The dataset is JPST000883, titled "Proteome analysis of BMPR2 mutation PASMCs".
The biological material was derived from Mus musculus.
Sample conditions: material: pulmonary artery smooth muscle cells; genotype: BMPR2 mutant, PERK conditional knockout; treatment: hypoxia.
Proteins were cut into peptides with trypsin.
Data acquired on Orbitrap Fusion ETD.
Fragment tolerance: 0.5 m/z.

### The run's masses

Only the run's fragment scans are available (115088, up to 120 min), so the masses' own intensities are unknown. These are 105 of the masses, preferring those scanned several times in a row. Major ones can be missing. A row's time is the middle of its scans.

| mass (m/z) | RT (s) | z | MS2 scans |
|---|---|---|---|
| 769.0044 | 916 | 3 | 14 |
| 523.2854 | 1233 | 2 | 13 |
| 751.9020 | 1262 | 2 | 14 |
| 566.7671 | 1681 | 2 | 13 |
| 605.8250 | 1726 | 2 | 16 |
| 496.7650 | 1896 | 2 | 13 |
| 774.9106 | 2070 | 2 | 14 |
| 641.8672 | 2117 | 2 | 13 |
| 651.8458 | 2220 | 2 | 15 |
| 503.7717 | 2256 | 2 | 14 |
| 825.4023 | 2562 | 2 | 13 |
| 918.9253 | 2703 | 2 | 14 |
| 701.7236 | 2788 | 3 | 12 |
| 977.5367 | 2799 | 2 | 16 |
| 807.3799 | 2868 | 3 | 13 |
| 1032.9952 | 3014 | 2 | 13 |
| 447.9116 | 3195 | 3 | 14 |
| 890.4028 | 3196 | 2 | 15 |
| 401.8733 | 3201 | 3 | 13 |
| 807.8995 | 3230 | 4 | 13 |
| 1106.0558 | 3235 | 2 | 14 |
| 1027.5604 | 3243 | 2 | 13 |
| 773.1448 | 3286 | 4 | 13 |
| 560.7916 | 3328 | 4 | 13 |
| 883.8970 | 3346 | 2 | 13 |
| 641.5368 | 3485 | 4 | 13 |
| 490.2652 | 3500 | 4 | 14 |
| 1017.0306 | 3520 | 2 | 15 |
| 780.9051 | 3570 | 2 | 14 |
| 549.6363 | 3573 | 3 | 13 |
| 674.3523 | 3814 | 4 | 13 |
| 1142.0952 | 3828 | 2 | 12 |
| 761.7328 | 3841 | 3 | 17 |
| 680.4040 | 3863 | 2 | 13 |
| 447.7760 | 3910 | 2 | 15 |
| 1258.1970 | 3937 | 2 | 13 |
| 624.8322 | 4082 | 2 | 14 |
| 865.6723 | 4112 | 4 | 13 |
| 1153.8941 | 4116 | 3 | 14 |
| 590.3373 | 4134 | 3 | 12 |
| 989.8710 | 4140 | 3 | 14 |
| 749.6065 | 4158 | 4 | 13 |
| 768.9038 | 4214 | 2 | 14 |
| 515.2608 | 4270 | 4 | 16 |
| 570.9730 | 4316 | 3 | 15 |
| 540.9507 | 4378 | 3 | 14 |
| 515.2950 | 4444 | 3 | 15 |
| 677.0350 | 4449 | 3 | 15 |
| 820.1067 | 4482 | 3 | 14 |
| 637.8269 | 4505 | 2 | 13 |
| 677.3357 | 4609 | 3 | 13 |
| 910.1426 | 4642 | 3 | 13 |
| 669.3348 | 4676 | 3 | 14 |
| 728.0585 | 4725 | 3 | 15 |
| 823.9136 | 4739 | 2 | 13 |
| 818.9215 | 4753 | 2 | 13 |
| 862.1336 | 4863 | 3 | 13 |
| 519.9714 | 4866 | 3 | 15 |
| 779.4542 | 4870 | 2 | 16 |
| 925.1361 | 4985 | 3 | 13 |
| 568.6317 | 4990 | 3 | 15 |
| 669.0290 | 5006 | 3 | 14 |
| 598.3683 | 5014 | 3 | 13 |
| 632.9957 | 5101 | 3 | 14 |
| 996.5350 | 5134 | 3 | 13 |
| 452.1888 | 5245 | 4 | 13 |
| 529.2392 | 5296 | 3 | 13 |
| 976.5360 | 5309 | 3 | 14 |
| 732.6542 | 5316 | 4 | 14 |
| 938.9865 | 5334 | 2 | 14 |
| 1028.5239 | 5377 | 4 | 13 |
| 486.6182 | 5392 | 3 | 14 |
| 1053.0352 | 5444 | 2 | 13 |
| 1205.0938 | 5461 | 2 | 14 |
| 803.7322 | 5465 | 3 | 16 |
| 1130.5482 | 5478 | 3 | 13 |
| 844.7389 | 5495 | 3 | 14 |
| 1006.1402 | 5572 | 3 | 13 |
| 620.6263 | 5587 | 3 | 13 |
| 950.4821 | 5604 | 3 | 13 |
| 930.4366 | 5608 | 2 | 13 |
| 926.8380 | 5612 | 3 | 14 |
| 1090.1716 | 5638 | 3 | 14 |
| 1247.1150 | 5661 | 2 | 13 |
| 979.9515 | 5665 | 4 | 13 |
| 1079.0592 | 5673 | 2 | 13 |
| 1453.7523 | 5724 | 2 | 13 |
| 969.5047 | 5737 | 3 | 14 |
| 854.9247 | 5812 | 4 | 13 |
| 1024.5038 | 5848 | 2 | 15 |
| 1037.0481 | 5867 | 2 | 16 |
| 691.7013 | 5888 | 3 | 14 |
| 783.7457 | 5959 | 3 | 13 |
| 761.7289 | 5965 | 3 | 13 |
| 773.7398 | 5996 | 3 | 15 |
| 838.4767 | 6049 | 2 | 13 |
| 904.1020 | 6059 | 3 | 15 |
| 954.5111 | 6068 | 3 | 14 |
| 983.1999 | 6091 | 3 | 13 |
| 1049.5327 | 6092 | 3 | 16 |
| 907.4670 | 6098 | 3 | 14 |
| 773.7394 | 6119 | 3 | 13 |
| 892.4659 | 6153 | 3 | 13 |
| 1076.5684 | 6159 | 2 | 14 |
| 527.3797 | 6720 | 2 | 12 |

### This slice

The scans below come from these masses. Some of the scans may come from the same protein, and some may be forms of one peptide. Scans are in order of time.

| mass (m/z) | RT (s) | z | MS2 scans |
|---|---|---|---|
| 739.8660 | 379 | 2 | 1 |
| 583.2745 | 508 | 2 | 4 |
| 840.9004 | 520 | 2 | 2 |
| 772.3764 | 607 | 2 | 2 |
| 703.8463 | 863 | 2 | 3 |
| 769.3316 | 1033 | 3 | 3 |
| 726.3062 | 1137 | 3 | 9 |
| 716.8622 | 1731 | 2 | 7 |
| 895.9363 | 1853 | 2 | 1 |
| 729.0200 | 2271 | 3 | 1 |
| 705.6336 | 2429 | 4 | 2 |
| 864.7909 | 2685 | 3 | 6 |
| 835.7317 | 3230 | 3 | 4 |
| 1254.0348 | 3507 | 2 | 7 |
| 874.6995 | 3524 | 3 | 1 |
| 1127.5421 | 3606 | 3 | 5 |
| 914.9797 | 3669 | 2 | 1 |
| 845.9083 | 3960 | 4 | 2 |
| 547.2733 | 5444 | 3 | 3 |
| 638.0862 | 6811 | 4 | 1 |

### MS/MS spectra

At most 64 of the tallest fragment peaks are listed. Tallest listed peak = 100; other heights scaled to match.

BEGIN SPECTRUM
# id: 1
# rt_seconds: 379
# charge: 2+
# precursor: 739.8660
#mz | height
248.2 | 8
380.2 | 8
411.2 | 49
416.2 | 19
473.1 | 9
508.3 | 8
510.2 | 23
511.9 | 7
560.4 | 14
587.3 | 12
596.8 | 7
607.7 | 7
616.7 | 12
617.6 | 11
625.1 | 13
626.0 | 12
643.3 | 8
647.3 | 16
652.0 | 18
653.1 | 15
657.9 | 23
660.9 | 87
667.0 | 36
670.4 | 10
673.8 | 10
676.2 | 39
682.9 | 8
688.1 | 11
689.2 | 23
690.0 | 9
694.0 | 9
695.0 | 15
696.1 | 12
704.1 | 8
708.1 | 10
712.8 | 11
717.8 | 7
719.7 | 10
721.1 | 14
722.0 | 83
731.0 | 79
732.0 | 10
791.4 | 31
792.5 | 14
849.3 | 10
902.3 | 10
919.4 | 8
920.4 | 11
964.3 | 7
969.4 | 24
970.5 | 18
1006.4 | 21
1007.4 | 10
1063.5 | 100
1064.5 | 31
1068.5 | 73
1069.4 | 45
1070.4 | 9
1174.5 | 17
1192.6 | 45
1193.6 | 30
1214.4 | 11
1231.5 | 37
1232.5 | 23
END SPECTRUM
Fragment matches: y2 = 248.2; y3 = 411.2; y4 = 510.2; y5 = 647.3; y7 = 791.4; y8 = 919.4; y9 = 1006.4; y10 = 1063.5; y11 = 1192.6; y11 2+ = 596.8; y12 2+ = 660.9; b4 = 416.2; b5 = 473.1; b10 = 969.4; b11 = 1068.5; b12 = 1231.5; b13 2+ = 667.0; y11-H2O = 1174.5; b12-NH3 = 1214.4; p-H2O 2+ = 731.0; y7 13C = 792.5; b10 13C = 970.5; y9 13C = 1007.4; y10 13C = 1064.5; b11 13C = 1069.4; y11 13C = 1193.6; b12 13C = 1232.5
Possible sequences:
  SAKEGSQGSHVYTK [0.99]
Source protein: Alpha-2-macroglobulin (A2M, Q7SIH1, Bos taurus), a common contaminant

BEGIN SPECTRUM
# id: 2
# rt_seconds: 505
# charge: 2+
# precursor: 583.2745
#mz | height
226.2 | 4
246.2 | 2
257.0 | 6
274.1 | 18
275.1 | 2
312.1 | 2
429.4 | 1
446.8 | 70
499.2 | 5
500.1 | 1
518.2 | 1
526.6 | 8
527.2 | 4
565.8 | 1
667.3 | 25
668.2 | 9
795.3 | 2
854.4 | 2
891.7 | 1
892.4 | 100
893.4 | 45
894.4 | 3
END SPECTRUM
Fragment matches: y2 = 312.1; y5 = 667.3; y7 = 892.4; y7 2+ = 446.8; y8 2+ = 526.6; b2 = 274.1; b4 = 499.2; b7 = 854.4; b2-NH3 = 257.0; a2 = 246.2; b4 13C = 500.1; y5 13C = 668.2; y7 13C = 893.4
Possible sequences:
  IC(cam)PQPEEHR [0.99]
Source protein: Alpha-2-macroglobulin (A2M, Q7SIH1, Bos taurus), a common contaminant

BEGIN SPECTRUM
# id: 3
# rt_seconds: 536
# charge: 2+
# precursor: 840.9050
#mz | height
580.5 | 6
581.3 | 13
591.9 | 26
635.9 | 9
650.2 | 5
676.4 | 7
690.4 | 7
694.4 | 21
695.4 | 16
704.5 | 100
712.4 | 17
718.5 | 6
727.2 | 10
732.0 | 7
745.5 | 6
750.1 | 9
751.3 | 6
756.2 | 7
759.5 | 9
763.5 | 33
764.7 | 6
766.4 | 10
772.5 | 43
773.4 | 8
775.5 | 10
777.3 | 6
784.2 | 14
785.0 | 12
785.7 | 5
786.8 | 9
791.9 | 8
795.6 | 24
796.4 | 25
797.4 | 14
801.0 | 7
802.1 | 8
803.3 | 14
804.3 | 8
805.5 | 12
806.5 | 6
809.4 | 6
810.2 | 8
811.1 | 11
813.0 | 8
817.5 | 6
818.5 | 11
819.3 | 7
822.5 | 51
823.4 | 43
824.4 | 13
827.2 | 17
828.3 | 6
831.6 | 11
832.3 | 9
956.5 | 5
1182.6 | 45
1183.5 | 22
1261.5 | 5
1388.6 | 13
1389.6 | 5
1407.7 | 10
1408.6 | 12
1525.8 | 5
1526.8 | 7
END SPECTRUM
Compared with scan 2, the neutral mass is about 515.26 Da heavier. Shifted by that mass, divided by the ion's charge: that scan's y2 to 827.2 (y6 here), y5 to 1182.6 (y9 here), y7 to 1407.7 (y11 here), y7 2+ to 704.5 (y11 2+ here), y8 2+ to 784.2 (y12 2+ here).
Fragment matches: y5 = 690.4; y6 = 827.2; y7 = 956.5; y9 = 1182.6; y9 2+ = 591.9; y11 = 1407.7; y11 2+ = 704.5; y12 2+ = 784.2; b11 = 1388.6; b12 = 1525.8; b12 2+ = 763.5; y6-H2O = 809.4; y6-NH3 = 810.2; y12-H2O 2+ = 775.5; y6 13C = 828.3; y9 13C = 1183.5
Possible sequences:
  IC(cam)PQPEEHRIQHH [0.99]
Source protein: Alpha-2-macroglobulin (A2M, Q7SIH1, Bos taurus), a common contaminant

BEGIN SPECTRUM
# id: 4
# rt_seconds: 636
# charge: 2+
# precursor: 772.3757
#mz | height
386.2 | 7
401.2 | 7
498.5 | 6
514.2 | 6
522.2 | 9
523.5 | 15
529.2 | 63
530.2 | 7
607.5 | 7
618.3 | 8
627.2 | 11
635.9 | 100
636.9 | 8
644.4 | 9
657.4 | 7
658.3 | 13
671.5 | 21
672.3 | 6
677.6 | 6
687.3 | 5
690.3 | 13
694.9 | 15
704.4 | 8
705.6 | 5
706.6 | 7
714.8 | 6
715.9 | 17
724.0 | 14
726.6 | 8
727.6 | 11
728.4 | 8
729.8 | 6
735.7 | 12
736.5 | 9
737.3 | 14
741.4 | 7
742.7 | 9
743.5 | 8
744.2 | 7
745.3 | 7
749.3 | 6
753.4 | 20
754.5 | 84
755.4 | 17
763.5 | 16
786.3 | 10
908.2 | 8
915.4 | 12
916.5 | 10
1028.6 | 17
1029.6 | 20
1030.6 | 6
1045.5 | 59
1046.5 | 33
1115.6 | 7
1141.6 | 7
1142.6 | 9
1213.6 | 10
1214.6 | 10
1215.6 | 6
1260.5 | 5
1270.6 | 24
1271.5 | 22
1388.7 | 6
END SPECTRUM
Relative to scan 3, the neutral mass is about 137.06 Da lighter. Recurring here: that scan's b11. Moved by the same mass, divided by the ion's charge: that scan's b12 2+ to 694.9 (b11 2+ here), y6 to 690.3 (y5 here), y9 to 1045.5 (y8 here), y9 2+ to 523.5 (y8 2+ here), y11 to 1270.6 (y10 here).
Fragment matches: y5 = 690.3; y8 = 1045.5; y8 2+ = 523.5; y10 = 1270.6; y10 2+ = 635.9; y11 2+ = 715.9; b10 = 1260.5; b11 = 1388.7; b11 2+ = 694.9; p-H2O 2+ = 763.5; y8 13C = 1046.5; y10 13C = 1271.5
Possible sequences:
  IC(cam)PQPEEHRIQH [0.99]
Source protein: Alpha-2-macroglobulin (A2M, Q7SIH1, Bos taurus), a common contaminant

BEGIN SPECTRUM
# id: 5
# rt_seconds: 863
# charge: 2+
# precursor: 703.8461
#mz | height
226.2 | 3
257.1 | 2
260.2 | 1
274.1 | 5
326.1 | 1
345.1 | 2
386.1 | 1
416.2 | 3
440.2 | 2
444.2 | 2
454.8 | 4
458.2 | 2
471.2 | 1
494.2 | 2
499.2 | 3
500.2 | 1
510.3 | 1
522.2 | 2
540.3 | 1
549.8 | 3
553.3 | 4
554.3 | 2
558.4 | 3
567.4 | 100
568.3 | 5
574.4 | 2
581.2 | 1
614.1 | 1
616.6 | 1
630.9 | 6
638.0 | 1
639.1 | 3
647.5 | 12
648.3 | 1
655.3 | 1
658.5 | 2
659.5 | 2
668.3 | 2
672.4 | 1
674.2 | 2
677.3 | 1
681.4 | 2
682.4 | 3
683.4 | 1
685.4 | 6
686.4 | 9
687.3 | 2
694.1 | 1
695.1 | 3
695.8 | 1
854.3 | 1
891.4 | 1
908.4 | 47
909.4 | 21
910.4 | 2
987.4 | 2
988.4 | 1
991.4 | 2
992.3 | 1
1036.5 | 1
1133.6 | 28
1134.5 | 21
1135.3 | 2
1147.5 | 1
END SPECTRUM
Relative to scan 4, the neutral mass is about 137.06 Da lighter. Shifted by that mass, divided by the ion's charge: that scan's y5 to 553.3 (y4 here), y8 to 908.4 (y7 here), y8 2+ to 454.8 (y7 2+ here), y10 to 1133.6 (y9 here), y10 2+ to 567.4 (y9 2+ here).
Fragment matches: y3 = 416.2; y4 = 553.3; y5 = 682.4; y7 = 908.4; y7 2+ = 454.8; y9 = 1133.6; y9 2+ = 567.4; y10 2+ = 647.5; b2 = 274.1; b4 = 499.2; b10 2+ = 630.9; y9-H2O 2+ = 558.4; b4 13C = 500.2; y4 13C = 554.3; y5 13C = 683.4; y7 13C = 909.4; y9 13C = 1134.5
Possible sequences:
  IC(cam)PQPEEHRIQ [0.99]
Source protein: Alpha-2-macroglobulin (A2M, Q7SIH1, Bos taurus), a common contaminant

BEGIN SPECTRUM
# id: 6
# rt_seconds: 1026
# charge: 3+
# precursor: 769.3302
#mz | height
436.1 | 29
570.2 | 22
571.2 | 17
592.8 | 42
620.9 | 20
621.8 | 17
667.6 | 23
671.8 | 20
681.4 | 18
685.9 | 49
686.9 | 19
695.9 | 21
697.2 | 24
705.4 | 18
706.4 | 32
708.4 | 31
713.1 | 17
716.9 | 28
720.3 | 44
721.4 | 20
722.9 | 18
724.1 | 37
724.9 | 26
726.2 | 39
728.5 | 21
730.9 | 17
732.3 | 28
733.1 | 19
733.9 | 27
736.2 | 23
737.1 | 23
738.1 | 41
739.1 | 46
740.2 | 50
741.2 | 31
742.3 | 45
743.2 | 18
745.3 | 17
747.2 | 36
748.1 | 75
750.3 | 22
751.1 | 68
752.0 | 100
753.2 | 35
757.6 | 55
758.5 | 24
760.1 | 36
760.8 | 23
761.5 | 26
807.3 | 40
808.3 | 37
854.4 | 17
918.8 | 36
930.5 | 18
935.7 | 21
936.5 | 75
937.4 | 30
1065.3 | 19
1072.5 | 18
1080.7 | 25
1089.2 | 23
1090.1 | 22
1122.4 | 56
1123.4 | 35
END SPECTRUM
Fragment matches: y3 = 436.1; y6 = 720.3; y7 = 807.3; y9 = 1065.3; y10 = 1122.4; b6 = 747.2; b9 2+ = 592.8; b11 2+ = 685.9; b12 2+ = 750.3; b18 2+ or y18-H2O 2+ = 1080.7; y6 13C = 721.4; y10 13C = 1123.4
Possible sequences:
  KYRN(deam)PSNC(cam)YGEESNAVC(cam)EK [0.45]
  KYRNPSN(deam)C(cam)YGEESNAVC(cam)EK [0.45]
Source protein: Alpha-2-macroglobulin (A2M, Q7SIH1, Bos taurus), a common contaminant

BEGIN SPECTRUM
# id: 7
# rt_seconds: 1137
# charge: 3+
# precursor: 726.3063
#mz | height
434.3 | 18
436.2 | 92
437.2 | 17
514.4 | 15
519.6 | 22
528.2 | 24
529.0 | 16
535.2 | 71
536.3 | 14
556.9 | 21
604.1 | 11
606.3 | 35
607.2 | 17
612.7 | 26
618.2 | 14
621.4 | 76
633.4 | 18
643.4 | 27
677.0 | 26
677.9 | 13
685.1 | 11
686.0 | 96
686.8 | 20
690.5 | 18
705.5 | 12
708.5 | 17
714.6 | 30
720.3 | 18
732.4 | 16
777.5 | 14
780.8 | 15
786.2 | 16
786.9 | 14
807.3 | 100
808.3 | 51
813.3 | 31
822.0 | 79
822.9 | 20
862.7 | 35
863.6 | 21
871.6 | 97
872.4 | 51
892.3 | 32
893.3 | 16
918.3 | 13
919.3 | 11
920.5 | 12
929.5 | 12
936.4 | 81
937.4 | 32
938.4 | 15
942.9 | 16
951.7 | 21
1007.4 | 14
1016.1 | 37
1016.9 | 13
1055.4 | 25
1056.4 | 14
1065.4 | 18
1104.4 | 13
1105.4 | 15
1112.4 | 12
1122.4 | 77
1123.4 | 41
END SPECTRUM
Fragment matches: y3 = 436.2; y4 = 535.2; y5 = 606.3; y6 = 720.3; y7 = 807.3; y8 = 936.4; y9 = 1065.4; y10 = 1122.4; y11 2+ = 643.4; y13 2+ = 780.8; y16 2+ = 929.5; b3 = 434.3; b5 = 618.2; b6 = 732.4; b7 = 892.3; b8 = 1055.4; b8 2+ = 528.2; b9 = 1112.4; b9 2+ = 556.9; b10 2+ = 621.4; b11 2+ = 686.0; b13 2+ = 786.2; b14 2+ = 822.0; b15 2+ = 871.6; b17 2+ = 1016.1; y8-H2O = 918.3; y10-NH3 = 1105.4; y3 13C = 437.2; y4 13C = 536.3; y5 13C = 607.2; y7 13C = 808.3; b7 13C = 893.3; y8 13C = 937.4; b8 13C = 1056.4; y10 13C = 1123.4
Possible sequences:
  YRNPSNC(cam)YGEESNAVC(cam)EK [0.99]
Source protein: Alpha-2-macroglobulin (A2M, Q7SIH1, Bos taurus), a common contaminant

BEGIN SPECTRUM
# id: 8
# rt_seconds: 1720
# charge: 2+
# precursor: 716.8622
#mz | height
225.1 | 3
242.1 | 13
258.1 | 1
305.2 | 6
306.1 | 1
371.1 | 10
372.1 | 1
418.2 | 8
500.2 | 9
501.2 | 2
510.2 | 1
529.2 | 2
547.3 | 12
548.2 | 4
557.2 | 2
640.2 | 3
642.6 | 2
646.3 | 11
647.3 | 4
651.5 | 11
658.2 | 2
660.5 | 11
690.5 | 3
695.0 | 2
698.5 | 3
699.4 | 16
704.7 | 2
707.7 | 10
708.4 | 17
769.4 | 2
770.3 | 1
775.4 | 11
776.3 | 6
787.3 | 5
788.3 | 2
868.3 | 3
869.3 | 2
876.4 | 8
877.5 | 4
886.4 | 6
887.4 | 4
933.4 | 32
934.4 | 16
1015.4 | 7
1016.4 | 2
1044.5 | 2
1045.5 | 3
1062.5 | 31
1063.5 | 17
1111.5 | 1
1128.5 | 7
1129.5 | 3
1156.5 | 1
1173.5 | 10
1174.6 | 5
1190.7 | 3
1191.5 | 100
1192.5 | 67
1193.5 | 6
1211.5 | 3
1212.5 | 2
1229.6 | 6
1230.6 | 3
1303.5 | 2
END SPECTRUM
Fragment matches: y3 = 305.2; y4 = 418.2; y5 = 547.3; y6 = 646.3; y7 = 775.4; y8 = 876.4; y9 = 933.4; y10 = 1062.5; y11 = 1191.5; y12 2+ = 660.5; b2 = 242.1; b3 = 371.1; b4 = 500.2; b5 = 557.2; b6 = 658.2; b7 = 787.3; b8 = 886.4; b9 = 1015.4; b10 = 1128.5; b11 = 1229.6; y10-H2O = 1044.5; y10-NH3 = 1045.5; y11-H2O = 1173.5; y12-H2O 2+ = 651.5; b2-NH3 = 225.1; b6-H2O = 640.2; b7-H2O = 769.4; b8-H2O = 868.3; b10-NH3 = 1111.5; b11-H2O = 1211.5; p-H2O 2+ = 707.7; b3 13C = 372.1; b4 13C = 501.2; y5 13C = 548.2; y6 13C = 647.3; y7 13C = 776.3; b7 13C = 788.3; y8 13C = 877.5; b8 13C = 887.4; y9 13C = 934.4; b9 13C = 1016.4; y10 13C = 1063.5; b10 13C = 1129.5; y11 13C = 1192.5; b11 13C = 1230.6
Possible sequences:
  IQEEGTEVELTGK [0.99]
Source protein: Alpha-2-macroglobulin (A2M, Q7SIH1, Bos taurus), a common contaminant

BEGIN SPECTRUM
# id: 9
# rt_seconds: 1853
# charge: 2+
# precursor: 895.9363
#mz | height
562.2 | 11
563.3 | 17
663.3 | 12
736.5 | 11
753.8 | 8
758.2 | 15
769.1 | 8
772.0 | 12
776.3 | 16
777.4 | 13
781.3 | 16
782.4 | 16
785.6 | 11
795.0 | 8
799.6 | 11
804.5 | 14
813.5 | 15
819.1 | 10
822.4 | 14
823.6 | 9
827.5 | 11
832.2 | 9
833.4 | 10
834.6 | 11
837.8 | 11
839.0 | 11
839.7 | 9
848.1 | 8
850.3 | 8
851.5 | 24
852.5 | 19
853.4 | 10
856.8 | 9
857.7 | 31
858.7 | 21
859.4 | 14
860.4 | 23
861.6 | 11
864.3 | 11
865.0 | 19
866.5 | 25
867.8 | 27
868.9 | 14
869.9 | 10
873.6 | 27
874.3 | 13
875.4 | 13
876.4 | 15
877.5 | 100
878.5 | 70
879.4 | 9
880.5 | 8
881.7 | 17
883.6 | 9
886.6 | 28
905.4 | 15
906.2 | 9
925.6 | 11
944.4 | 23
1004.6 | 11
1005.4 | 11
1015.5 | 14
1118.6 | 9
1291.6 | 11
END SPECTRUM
Compared with scan 8, the neutral mass is about 358.15 Da heavier. Shared peaks include scan 8's b9. Moved by the same mass: that scan's y3 to 663.3 (y7 here), y4 to 776.3 (y8 here), y5 to 905.4 (y9 here), y6 to 1004.6 (y10 here), y9 to 1291.6 (y13 here).
Fragment matches: y6 = 562.2; y7 = 663.3; y8 = 776.3; y9 = 905.4; y10 = 1004.6; y13 = 1291.6; b9 = 1015.5; b7-H2O = 769.1; y9 13C = 906.2
Possible sequences:
  IQEEGTEVELTGKGATE [0.99]
Source protein: Alpha-2-macroglobulin (A2M, Q7SIH1, Bos taurus), a common contaminant

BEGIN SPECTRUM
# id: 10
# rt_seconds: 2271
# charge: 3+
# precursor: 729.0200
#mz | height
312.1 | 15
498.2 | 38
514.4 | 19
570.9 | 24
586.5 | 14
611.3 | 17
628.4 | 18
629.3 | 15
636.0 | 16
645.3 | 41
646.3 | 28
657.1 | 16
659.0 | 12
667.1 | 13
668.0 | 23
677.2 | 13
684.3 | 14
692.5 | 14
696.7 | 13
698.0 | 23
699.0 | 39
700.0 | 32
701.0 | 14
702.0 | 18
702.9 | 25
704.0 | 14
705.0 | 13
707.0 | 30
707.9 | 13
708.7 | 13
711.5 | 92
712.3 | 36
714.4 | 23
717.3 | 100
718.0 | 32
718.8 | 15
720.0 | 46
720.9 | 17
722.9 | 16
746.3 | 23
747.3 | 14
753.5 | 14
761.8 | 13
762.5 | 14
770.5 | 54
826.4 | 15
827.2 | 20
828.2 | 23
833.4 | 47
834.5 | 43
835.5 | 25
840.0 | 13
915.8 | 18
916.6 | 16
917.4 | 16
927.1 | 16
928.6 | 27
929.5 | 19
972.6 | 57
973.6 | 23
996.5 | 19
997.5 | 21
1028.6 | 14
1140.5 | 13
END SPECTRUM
Fragment matches: y2 = 312.1; y4 = 498.2; y5 = 645.3; y6 = 746.3; y7 = 833.4; y8 = 996.5; y10 = 1140.5; y10 2+ = 570.9; y12 2+ = 702.0; y13 2+ = 770.5; y15 2+ = 915.8; y16 2+ = 972.6; b10-H2O 2+ = 586.5; b12-H2O 2+ = 711.5; y11 2+ or b5-H2O = 628.4
Possible sequences:
  QLLYKHFDGSYSTFGEHR [0.99]
Source protein: Alpha-2-macroglobulin (A2M, Q7SIH1, Bos taurus), a common contaminant

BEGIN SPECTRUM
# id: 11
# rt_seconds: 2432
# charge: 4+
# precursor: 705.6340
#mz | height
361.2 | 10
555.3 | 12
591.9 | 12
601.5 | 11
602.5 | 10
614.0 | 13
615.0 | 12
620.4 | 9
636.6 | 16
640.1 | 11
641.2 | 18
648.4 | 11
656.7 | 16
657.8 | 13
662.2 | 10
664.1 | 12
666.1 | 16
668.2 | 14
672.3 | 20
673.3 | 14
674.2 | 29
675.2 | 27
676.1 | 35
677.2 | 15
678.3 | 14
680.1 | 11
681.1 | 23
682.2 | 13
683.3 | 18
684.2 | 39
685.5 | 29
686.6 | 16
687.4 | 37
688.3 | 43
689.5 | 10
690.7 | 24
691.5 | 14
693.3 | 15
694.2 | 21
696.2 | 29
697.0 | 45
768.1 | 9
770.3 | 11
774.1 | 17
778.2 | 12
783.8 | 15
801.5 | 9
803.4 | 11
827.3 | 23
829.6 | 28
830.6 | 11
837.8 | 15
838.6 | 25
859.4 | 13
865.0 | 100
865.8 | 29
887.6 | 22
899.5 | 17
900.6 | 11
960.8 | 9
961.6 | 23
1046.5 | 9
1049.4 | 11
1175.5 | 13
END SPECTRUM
Fragment matches: y7 = 829.6; y11 2+ = 666.1; y13 2+ = 774.1; y15 2+ = 887.6; y20 2+ = 1175.5; y22 3+ = 865.0; b6 = 687.4; b8 = 899.5; b9 = 1046.5; b12 2+ = 688.3; y7 13C = 830.6; b8 13C = 900.6
Possible sequences:
  VKNEESLVFVQTDKPIYKPEQTVK [0.85]
Source protein: Alpha-2-macroglobulin (A2M, Q7SIH1, Bos taurus), a common contaminant

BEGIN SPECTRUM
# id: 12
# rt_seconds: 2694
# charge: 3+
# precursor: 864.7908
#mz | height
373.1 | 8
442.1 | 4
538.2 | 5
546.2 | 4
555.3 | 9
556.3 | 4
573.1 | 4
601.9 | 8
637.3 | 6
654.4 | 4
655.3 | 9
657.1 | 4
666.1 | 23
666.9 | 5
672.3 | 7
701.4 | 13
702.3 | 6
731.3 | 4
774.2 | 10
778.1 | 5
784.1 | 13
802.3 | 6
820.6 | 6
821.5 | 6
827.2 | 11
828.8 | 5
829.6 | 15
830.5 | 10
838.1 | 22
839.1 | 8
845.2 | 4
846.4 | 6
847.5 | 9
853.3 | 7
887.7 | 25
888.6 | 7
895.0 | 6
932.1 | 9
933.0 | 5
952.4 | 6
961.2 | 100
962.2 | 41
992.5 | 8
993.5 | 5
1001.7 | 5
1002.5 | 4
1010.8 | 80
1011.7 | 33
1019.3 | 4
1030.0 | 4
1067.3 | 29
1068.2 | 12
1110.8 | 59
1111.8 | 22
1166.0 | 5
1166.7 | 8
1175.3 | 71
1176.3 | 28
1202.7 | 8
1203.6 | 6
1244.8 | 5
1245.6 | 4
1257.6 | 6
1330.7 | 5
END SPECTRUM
Relative to scan 11, this peptide measures about 227.16 Da lighter. Recurring here: scan 11's y11 2+, y13 2+, y15 2+ and y20 2+. Shifted by that mass: scan 11's b8 to 672.3 (b6 here).
Fragment matches: y6 = 701.4; y8 = 992.5; y10 = 1202.7; y10 2+ = 601.9; y11 = 1330.7; y11 2+ = 666.1; y13 2+ = 774.2; y14 2+ = 838.1; y15 2+ = 887.7; y16 2+ = 961.2; y17 2+ = 1010.8; y18 2+ = 1067.3; y19 2+ = 1110.8; y20 2+ = 1175.3; y20 3+ = 784.1; y21 3+ = 827.2; b3 = 373.1; b5 = 573.1; b6 = 672.3; b4-H2O = 442.1; b5-H2O = 555.3; b6-H2O = 654.4; b6-NH3 = 655.3; b7-NH3 = 802.3; y7 or y14-NH3 2+ = 829.6; y6 13C = 702.3; y8 13C = 993.5; y10 13C = 1203.6
Possible sequences:
  NEESLVFVQTDKPIYKPEQTVK [0.99]
Source protein: Alpha-2-macroglobulin (A2M, Q7SIH1, Bos taurus), a common contaminant

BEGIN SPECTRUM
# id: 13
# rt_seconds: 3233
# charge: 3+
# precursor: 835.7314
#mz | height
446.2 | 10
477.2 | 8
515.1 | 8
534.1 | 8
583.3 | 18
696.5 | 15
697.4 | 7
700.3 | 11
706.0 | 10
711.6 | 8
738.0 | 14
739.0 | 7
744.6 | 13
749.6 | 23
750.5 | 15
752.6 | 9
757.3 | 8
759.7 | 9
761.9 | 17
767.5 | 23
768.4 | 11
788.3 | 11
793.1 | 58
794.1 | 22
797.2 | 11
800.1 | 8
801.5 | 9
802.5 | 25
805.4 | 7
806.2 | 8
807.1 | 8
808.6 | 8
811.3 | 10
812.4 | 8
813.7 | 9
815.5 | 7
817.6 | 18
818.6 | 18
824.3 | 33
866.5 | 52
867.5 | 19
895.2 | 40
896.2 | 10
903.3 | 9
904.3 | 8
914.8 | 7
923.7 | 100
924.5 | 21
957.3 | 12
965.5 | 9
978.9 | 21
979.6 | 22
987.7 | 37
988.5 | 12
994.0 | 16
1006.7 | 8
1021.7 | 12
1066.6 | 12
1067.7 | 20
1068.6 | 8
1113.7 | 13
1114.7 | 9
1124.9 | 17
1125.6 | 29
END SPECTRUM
Fragment matches: y4 = 446.2; y5 = 583.3; y6 = 696.5; y7 = 767.5; y8 = 866.5; y9 = 965.5; y10 = 1066.6; y10 2+ = 534.1; y13 2+ = 706.0; y14 2+ = 749.6; y15 2+ = 793.1; y17 2+ = 895.2; y18 2+ = 923.7; y19 2+ = 987.7; y20 2+ = 1067.7; b4-NH3 = 515.1; b6-NH3 = 700.3; b8-H2O = 903.3; y6 13C = 697.4; y7 13C = 768.4; y8 13C = 867.5
Possible sequences:
  QQN(deam)C(cam)QGGFSSTQDTVVALHALSR [0.55]
  QQ(deam)NC(cam)QGGFSSTQDTVVALHALSR [0.25]
  Q(deam)QNC(cam)QGGFSSTQDTVVALHALSR [0.05]
Source protein: Alpha-2-macroglobulin (A2M, Q7SIH1, Bos taurus), a common contaminant

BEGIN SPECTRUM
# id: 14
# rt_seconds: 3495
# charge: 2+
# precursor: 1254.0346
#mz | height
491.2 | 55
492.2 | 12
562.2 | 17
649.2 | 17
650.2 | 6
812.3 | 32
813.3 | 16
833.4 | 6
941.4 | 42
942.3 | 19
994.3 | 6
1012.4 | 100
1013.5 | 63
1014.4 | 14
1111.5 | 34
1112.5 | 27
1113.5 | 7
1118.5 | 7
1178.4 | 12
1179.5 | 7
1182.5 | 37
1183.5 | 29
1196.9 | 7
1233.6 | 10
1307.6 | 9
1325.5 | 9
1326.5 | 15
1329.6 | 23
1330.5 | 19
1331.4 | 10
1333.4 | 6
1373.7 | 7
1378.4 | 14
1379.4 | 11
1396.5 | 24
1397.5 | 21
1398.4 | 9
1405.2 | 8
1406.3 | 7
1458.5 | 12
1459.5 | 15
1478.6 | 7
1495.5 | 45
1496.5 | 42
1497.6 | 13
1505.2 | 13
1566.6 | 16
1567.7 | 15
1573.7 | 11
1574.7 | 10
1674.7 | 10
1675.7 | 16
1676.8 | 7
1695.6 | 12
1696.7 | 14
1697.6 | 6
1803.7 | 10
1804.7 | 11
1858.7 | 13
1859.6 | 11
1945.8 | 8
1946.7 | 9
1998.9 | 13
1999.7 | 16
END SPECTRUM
Fragment matches: y4 = 491.2; y5 = 562.2; y6 = 649.2; y7 = 812.3; y8 = 941.4; y9 = 1012.4; y10 = 1111.5; y11 = 1182.5; y12 = 1329.6; y13 = 1458.5; y14 = 1573.7; y15 = 1674.7; y16 = 1803.7; b6 = 833.4; b9 = 1178.4; b10 = 1325.5; b11 = 1396.5; b12 = 1495.5; b13 = 1566.6; b14 = 1695.6; b15 = 1858.7; b16 = 1945.8; y9-H2O = 994.3; b11-H2O = 1378.4; b12-NH3 = 1478.6; b17-H2O = 1998.9; y4 13C = 492.2; y6 13C = 650.2; y7 13C = 813.3; y8 13C = 942.3; y9 13C = 1013.5; y10 13C = 1112.5; b9 13C = 1179.5; y11 13C = 1183.5; y12 13C = 1330.5; b11-H2O 13C = 1379.4; b11 13C = 1397.5; b12 13C = 1496.5; b13 13C = 1567.7; y14 13C = 1574.7; b14 13C = 1696.7; y16 13C = 1804.7; b15 13C = 1859.6; b16 13C = 1946.7; b17-H2O 13C = 1999.7
Possible sequences:
  VYDYYETDEFAVAEYSAPC(cam)SK [0.99]
Source protein: Alpha-2-macroglobulin (A2M, Q7SIH1, Bos taurus), a common contaminant

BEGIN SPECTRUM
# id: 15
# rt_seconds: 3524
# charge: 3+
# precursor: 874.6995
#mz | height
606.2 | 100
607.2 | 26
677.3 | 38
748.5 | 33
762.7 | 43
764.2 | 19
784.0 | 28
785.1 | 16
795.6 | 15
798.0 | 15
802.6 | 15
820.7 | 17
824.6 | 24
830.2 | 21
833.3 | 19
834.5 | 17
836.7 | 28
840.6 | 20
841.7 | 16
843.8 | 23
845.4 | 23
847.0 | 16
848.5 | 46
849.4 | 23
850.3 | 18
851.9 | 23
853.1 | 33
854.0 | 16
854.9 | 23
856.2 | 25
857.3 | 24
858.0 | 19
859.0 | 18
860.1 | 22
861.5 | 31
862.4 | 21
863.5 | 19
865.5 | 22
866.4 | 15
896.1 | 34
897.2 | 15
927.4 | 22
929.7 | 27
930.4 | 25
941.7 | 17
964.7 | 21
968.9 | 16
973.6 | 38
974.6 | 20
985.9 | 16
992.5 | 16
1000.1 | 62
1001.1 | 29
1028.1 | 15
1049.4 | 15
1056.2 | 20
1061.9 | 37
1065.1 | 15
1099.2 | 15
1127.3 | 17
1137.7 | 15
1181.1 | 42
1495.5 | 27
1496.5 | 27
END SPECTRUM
Against scan 14, the neutral mass is about 115.02 Da heavier. Recurring here: scan 14's b6 and b12. Moved by the same mass: scan 14's y4 to 606.2 (y5 here), y5 to 677.3 (y6 here), y6 to 764.2 (y7 here), y7 to 927.4 (y8 here), y8 to 1056.2 (y9 here).
Fragment matches: y5 = 606.2; y6 = 677.3; y7 = 764.2; y8 = 927.4; y9 = 1056.2; y10 = 1127.3; b6 = 833.3; b8 = 1049.4; b12 = 1495.5; b12 2+ = 748.5; b13 2+ = 784.0; b14 2+ = 848.5; b16 2+ = 973.6; b19 2+ = 1137.7; b20 2+ = 1181.1; b17-H2O 2+ = 1000.1; y5 13C = 607.2; b12 13C = 1496.5
Possible sequences:
  VYDYYETDEFAVAEYSAPC(cam)SKD [0.90]
Source protein: Alpha-2-macroglobulin (A2M, Q7SIH1, Bos taurus), a common contaminant

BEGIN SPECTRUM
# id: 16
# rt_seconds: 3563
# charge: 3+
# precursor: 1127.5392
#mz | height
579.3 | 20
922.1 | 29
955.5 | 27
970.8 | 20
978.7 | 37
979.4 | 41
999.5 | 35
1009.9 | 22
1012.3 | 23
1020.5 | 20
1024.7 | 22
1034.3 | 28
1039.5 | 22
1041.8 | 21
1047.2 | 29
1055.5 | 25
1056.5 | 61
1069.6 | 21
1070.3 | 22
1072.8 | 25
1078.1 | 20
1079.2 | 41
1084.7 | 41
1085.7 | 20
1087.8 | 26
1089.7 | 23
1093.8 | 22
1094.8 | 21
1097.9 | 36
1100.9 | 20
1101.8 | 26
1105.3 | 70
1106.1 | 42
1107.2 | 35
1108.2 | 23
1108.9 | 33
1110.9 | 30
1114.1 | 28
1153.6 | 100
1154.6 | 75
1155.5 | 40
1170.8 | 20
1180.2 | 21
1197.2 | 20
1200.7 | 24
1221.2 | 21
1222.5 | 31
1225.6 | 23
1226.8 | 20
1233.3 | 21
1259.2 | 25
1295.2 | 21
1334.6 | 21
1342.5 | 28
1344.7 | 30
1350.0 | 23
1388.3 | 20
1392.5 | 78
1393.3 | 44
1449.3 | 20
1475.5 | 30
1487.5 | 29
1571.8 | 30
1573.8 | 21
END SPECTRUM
Fragment matches: y10 = 1056.5; y11 = 1153.6; y26 2+ = 1392.5; b12 = 1222.5; b18 2+ = 955.5; b21 2+ = 1114.1; y25-H2O 2+ = 1334.6; b6-H2O = 579.3; b20-H2O 2+ = 1055.5; y30 3+ or y20 2+ = 1079.2; y11 13C = 1154.6
Possible sequences:
  SGTHTLPVEQGDMQGHFSMSVPVESDIAPVAR selected as M+1 [0.30]
Source protein: Alpha-2-macroglobulin (A2M, Q7SIH1, Bos taurus), a common contaminant, if the peptide is right

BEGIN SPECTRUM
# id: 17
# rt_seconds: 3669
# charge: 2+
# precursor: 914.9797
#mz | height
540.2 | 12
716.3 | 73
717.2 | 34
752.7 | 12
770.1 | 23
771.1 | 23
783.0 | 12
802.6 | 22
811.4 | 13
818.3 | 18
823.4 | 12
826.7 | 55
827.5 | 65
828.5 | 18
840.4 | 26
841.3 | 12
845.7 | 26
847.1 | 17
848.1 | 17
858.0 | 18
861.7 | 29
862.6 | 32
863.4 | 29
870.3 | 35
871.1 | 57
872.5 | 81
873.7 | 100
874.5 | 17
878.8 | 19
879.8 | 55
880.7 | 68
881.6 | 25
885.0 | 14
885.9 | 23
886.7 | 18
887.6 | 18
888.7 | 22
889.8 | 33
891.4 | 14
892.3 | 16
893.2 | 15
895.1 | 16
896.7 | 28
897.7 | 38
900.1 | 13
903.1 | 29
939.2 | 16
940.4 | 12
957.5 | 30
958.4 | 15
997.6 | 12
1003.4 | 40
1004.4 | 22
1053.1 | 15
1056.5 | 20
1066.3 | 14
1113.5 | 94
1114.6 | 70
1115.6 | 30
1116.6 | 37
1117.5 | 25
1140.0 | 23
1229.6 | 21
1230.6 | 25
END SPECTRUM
Fragment matches: y7 = 716.3; y8 = 872.5; y9 = 1003.4; y10 = 1116.6; y11 = 1229.6; b9 = 957.5; b10 = 1113.5; y7 13C = 717.2; b9 13C = 958.4; y9 13C = 1004.4; b10 13C = 1114.6; y10 13C = 1117.5
Possible sequences:
  AVDQSVLLMRPEAELSA [0.99]
Source protein: Alpha-2-macroglobulin (A2M, Q7SIH1, Bos taurus), a common contaminant

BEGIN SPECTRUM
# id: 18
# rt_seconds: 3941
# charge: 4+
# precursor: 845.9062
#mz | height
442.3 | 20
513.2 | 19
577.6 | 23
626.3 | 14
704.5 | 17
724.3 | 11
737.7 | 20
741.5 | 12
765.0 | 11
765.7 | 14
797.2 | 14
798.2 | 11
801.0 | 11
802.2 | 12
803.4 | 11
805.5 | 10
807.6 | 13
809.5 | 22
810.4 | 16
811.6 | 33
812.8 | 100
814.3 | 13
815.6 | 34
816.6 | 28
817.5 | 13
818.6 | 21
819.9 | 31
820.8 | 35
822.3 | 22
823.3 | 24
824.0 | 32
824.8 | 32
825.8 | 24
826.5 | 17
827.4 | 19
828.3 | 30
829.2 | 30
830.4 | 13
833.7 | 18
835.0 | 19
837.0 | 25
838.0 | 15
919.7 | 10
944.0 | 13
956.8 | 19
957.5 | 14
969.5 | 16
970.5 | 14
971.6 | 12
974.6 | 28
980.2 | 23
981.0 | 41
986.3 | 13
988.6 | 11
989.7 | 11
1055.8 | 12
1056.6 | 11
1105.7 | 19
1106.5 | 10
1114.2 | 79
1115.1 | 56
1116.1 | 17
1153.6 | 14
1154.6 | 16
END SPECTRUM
Fragment matches: y4 = 442.3; y5 = 513.2; y6 = 626.3; y8 = 828.3; y9 = 957.5; y11 = 1153.6; b21 2+ = 1114.2; y7 or b14 2+ = 741.5
Possible sequences:
  SGTHTLPVEQGDMQGHFSMSVPVESDIAPVAR selected as M+1 [0.85]
Source protein: Alpha-2-macroglobulin (A2M, Q7SIH1, Bos taurus), a common contaminant

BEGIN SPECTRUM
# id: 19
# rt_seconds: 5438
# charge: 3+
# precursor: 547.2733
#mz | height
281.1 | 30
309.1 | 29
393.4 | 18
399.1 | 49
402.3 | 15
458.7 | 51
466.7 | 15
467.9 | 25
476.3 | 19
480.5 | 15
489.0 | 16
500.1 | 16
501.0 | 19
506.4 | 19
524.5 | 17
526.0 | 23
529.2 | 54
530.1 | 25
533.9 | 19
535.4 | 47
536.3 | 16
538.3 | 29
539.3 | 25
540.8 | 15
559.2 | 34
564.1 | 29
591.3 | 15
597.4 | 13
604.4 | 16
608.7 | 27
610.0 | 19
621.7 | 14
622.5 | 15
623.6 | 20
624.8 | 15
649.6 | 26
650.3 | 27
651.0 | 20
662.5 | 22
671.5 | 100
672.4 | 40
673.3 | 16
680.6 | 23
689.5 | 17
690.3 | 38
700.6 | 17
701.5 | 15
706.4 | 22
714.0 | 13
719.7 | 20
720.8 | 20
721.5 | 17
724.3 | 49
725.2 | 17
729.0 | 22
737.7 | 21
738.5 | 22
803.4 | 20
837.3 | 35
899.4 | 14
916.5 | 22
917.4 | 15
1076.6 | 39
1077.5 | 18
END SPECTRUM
Fragment matches: y2 = 281.1; y5 = 564.1; y6 = 724.3; y7 = 837.3; b6 = 690.3; b7 = 803.4; b7 2+ = 402.3; b8 = 916.5; b8 2+ = 458.7; b9 = 1076.6; b12 2+ = 680.6; b12-H2O 2+ = 671.5; b13-H2O 2+ = 729.0; y6 13C = 725.2; b8 13C = 917.4; b9 13C = 1077.5
Possible sequences:
  EVIFNSLLC(cam)PSVDF [0.90]
Source protein: Alpha-2-macroglobulin (A2M, Q7SIH1, Bos taurus), a common contaminant

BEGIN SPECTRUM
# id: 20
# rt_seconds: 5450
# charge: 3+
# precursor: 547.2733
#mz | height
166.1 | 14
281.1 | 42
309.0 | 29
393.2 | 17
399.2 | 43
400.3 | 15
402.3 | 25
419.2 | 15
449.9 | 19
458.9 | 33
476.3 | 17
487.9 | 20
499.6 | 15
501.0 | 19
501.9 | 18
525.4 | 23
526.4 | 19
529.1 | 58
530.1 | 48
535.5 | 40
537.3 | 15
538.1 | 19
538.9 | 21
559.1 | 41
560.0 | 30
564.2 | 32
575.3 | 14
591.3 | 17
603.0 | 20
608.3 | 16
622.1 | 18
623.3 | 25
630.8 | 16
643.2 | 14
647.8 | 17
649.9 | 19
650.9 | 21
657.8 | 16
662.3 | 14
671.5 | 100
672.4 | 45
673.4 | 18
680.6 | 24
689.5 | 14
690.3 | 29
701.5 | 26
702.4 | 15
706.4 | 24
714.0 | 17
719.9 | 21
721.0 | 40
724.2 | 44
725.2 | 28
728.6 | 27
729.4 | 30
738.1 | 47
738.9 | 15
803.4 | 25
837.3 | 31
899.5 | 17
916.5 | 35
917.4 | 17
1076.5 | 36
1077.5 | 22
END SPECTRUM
Same precursor as scan 19 and at about the same time. Recurring here: that scan's b8, b8 2+, b9, b12 2+, y2, y5, y6 and y7.
Fragment matches: y1 = 166.1; y2 = 281.1; y5 = 564.2; y6 = 724.2; y7 = 837.3; b6 = 690.3; b7 = 803.4; b7 2+ = 402.3; b8 = 916.5; b8 2+ = 458.9; b9 = 1076.5; b9 2+ = 538.9; b11 2+ = 630.8; b12 2+ = 680.6; b13 2+ = 738.1; b7-H2O 2+ = 393.2; b8-H2O 2+ = 449.9; b12-H2O 2+ = 671.5; a5 = 575.3; a6 = 662.3; b8 13C = 917.4; b9 13C = 1077.5
Possible sequences:
  EVIFNSLLC(cam)PSVDF [0.99]
Source protein: Alpha-2-macroglobulin (A2M, Q7SIH1, Bos taurus), a common contaminant

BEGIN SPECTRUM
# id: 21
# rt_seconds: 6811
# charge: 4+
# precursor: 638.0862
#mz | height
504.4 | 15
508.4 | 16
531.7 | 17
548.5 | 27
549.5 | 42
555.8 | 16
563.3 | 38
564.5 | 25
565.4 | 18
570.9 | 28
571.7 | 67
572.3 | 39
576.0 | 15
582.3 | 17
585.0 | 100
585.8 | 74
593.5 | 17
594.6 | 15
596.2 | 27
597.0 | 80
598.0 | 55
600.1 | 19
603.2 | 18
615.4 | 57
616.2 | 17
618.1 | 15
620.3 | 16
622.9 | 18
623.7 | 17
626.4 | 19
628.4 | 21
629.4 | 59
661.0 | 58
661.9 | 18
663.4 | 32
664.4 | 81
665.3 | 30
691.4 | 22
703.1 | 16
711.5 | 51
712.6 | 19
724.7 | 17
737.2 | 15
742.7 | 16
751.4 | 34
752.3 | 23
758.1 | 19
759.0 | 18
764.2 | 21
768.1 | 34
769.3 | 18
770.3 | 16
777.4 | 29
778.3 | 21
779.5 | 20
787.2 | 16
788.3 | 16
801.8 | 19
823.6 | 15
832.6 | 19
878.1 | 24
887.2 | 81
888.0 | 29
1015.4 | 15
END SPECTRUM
Fragment matches: y5 = 563.3; y6 = 664.4; y7 = 777.4; y13 2+ = 661.0; y14 2+ = 711.5; y15 2+ = 768.1; y16 2+ = 832.6; b7 = 787.2; b9 = 1015.4; b17 2+ = 887.2; y6 13C = 665.3
Possible sequences:
  IQEEGTEVELTGKGATEITTTITK [0.90]
Source protein: Alpha-2-macroglobulin (A2M, Q7SIH1, Bos taurus), a common contaminant

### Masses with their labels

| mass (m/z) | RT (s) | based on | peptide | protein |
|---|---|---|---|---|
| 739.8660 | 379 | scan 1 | SAKEGSQGSHVYTK | A2M of Bos taurus, a contaminant |
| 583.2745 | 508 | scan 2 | IC(cam)PQPEEHR | A2M of Bos taurus, a contaminant |
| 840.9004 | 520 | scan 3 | IC(cam)PQPEEHRIQHH | A2M of Bos taurus, a contaminant |
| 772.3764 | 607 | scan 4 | IC(cam)PQPEEHRIQH | A2M of Bos taurus, a contaminant |
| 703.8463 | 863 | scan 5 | IC(cam)PQPEEHRIQ | A2M of Bos taurus, a contaminant |
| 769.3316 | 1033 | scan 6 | KYRN(deam)PSNC(cam)YGEESNAVC(cam)EK (site uncertain) | A2M of Bos taurus, a contaminant |
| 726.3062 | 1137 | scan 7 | YRNPSNC(cam)YGEESNAVC(cam)EK | A2M of Bos taurus, a contaminant |
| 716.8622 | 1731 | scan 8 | IQEEGTEVELTGK | A2M of Bos taurus, a contaminant |
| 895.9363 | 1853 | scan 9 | IQEEGTEVELTGKGATE | A2M of Bos taurus, a contaminant |
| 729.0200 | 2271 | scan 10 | QLLYKHFDGSYSTFGEHR | A2M of Bos taurus, a contaminant |
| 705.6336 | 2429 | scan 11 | VKNEESLVFVQTDKPIYKPEQTVK | A2M of Bos taurus, a contaminant |
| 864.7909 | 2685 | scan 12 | NEESLVFVQTDKPIYKPEQTVK | A2M of Bos taurus, a contaminant |
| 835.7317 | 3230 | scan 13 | QQN(deam)C(cam)QGGFSSTQDTVVALHALSR (site uncertain) | A2M of Bos taurus, a contaminant |
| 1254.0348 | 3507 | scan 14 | VYDYYETDEFAVAEYSAPC(cam)SK | A2M of Bos taurus, a contaminant |
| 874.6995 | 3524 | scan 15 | VYDYYETDEFAVAEYSAPC(cam)SKD | A2M of Bos taurus, a contaminant |
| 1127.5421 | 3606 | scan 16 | SGTHTLPVEQGDMQGHFSMSVPVESDIAPVAR selected as M+1 (only a guess) | A2M of Bos taurus, a contaminant, if the peptide is right |
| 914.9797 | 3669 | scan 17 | AVDQSVLLMRPEAELSA | A2M of Bos taurus, a contaminant |
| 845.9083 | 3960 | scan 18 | SGTHTLPVEQGDMQGHFSMSVPVESDIAPVAR selected as M+1 | A2M of Bos taurus, a contaminant |
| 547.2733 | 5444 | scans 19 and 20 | EVIFNSLLC(cam)PSVDF | A2M of Bos taurus, a contaminant |
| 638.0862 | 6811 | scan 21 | IQEEGTEVELTGKGATEITTTITK | A2M of Bos taurus, a contaminant |

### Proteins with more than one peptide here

- Scans 1, 2, 3, 4, 5, 6, 7, 8, 9, 10, 11, 12, 13, 14, 15, 17, 18, 19, 20 and 21: 19 peptides of Alpha-2-macroglobulin (A2M, Q7SIH1, Bos taurus), a common contaminant. These scans cover residues 122-145, 271-289, 326-349, 508-539, 599-615, 690-702, 914-927, 1052-1069, 1171-1184, 1278-1300 and 1485-1506 of its 1510 residues. Scan 16 may belong here too.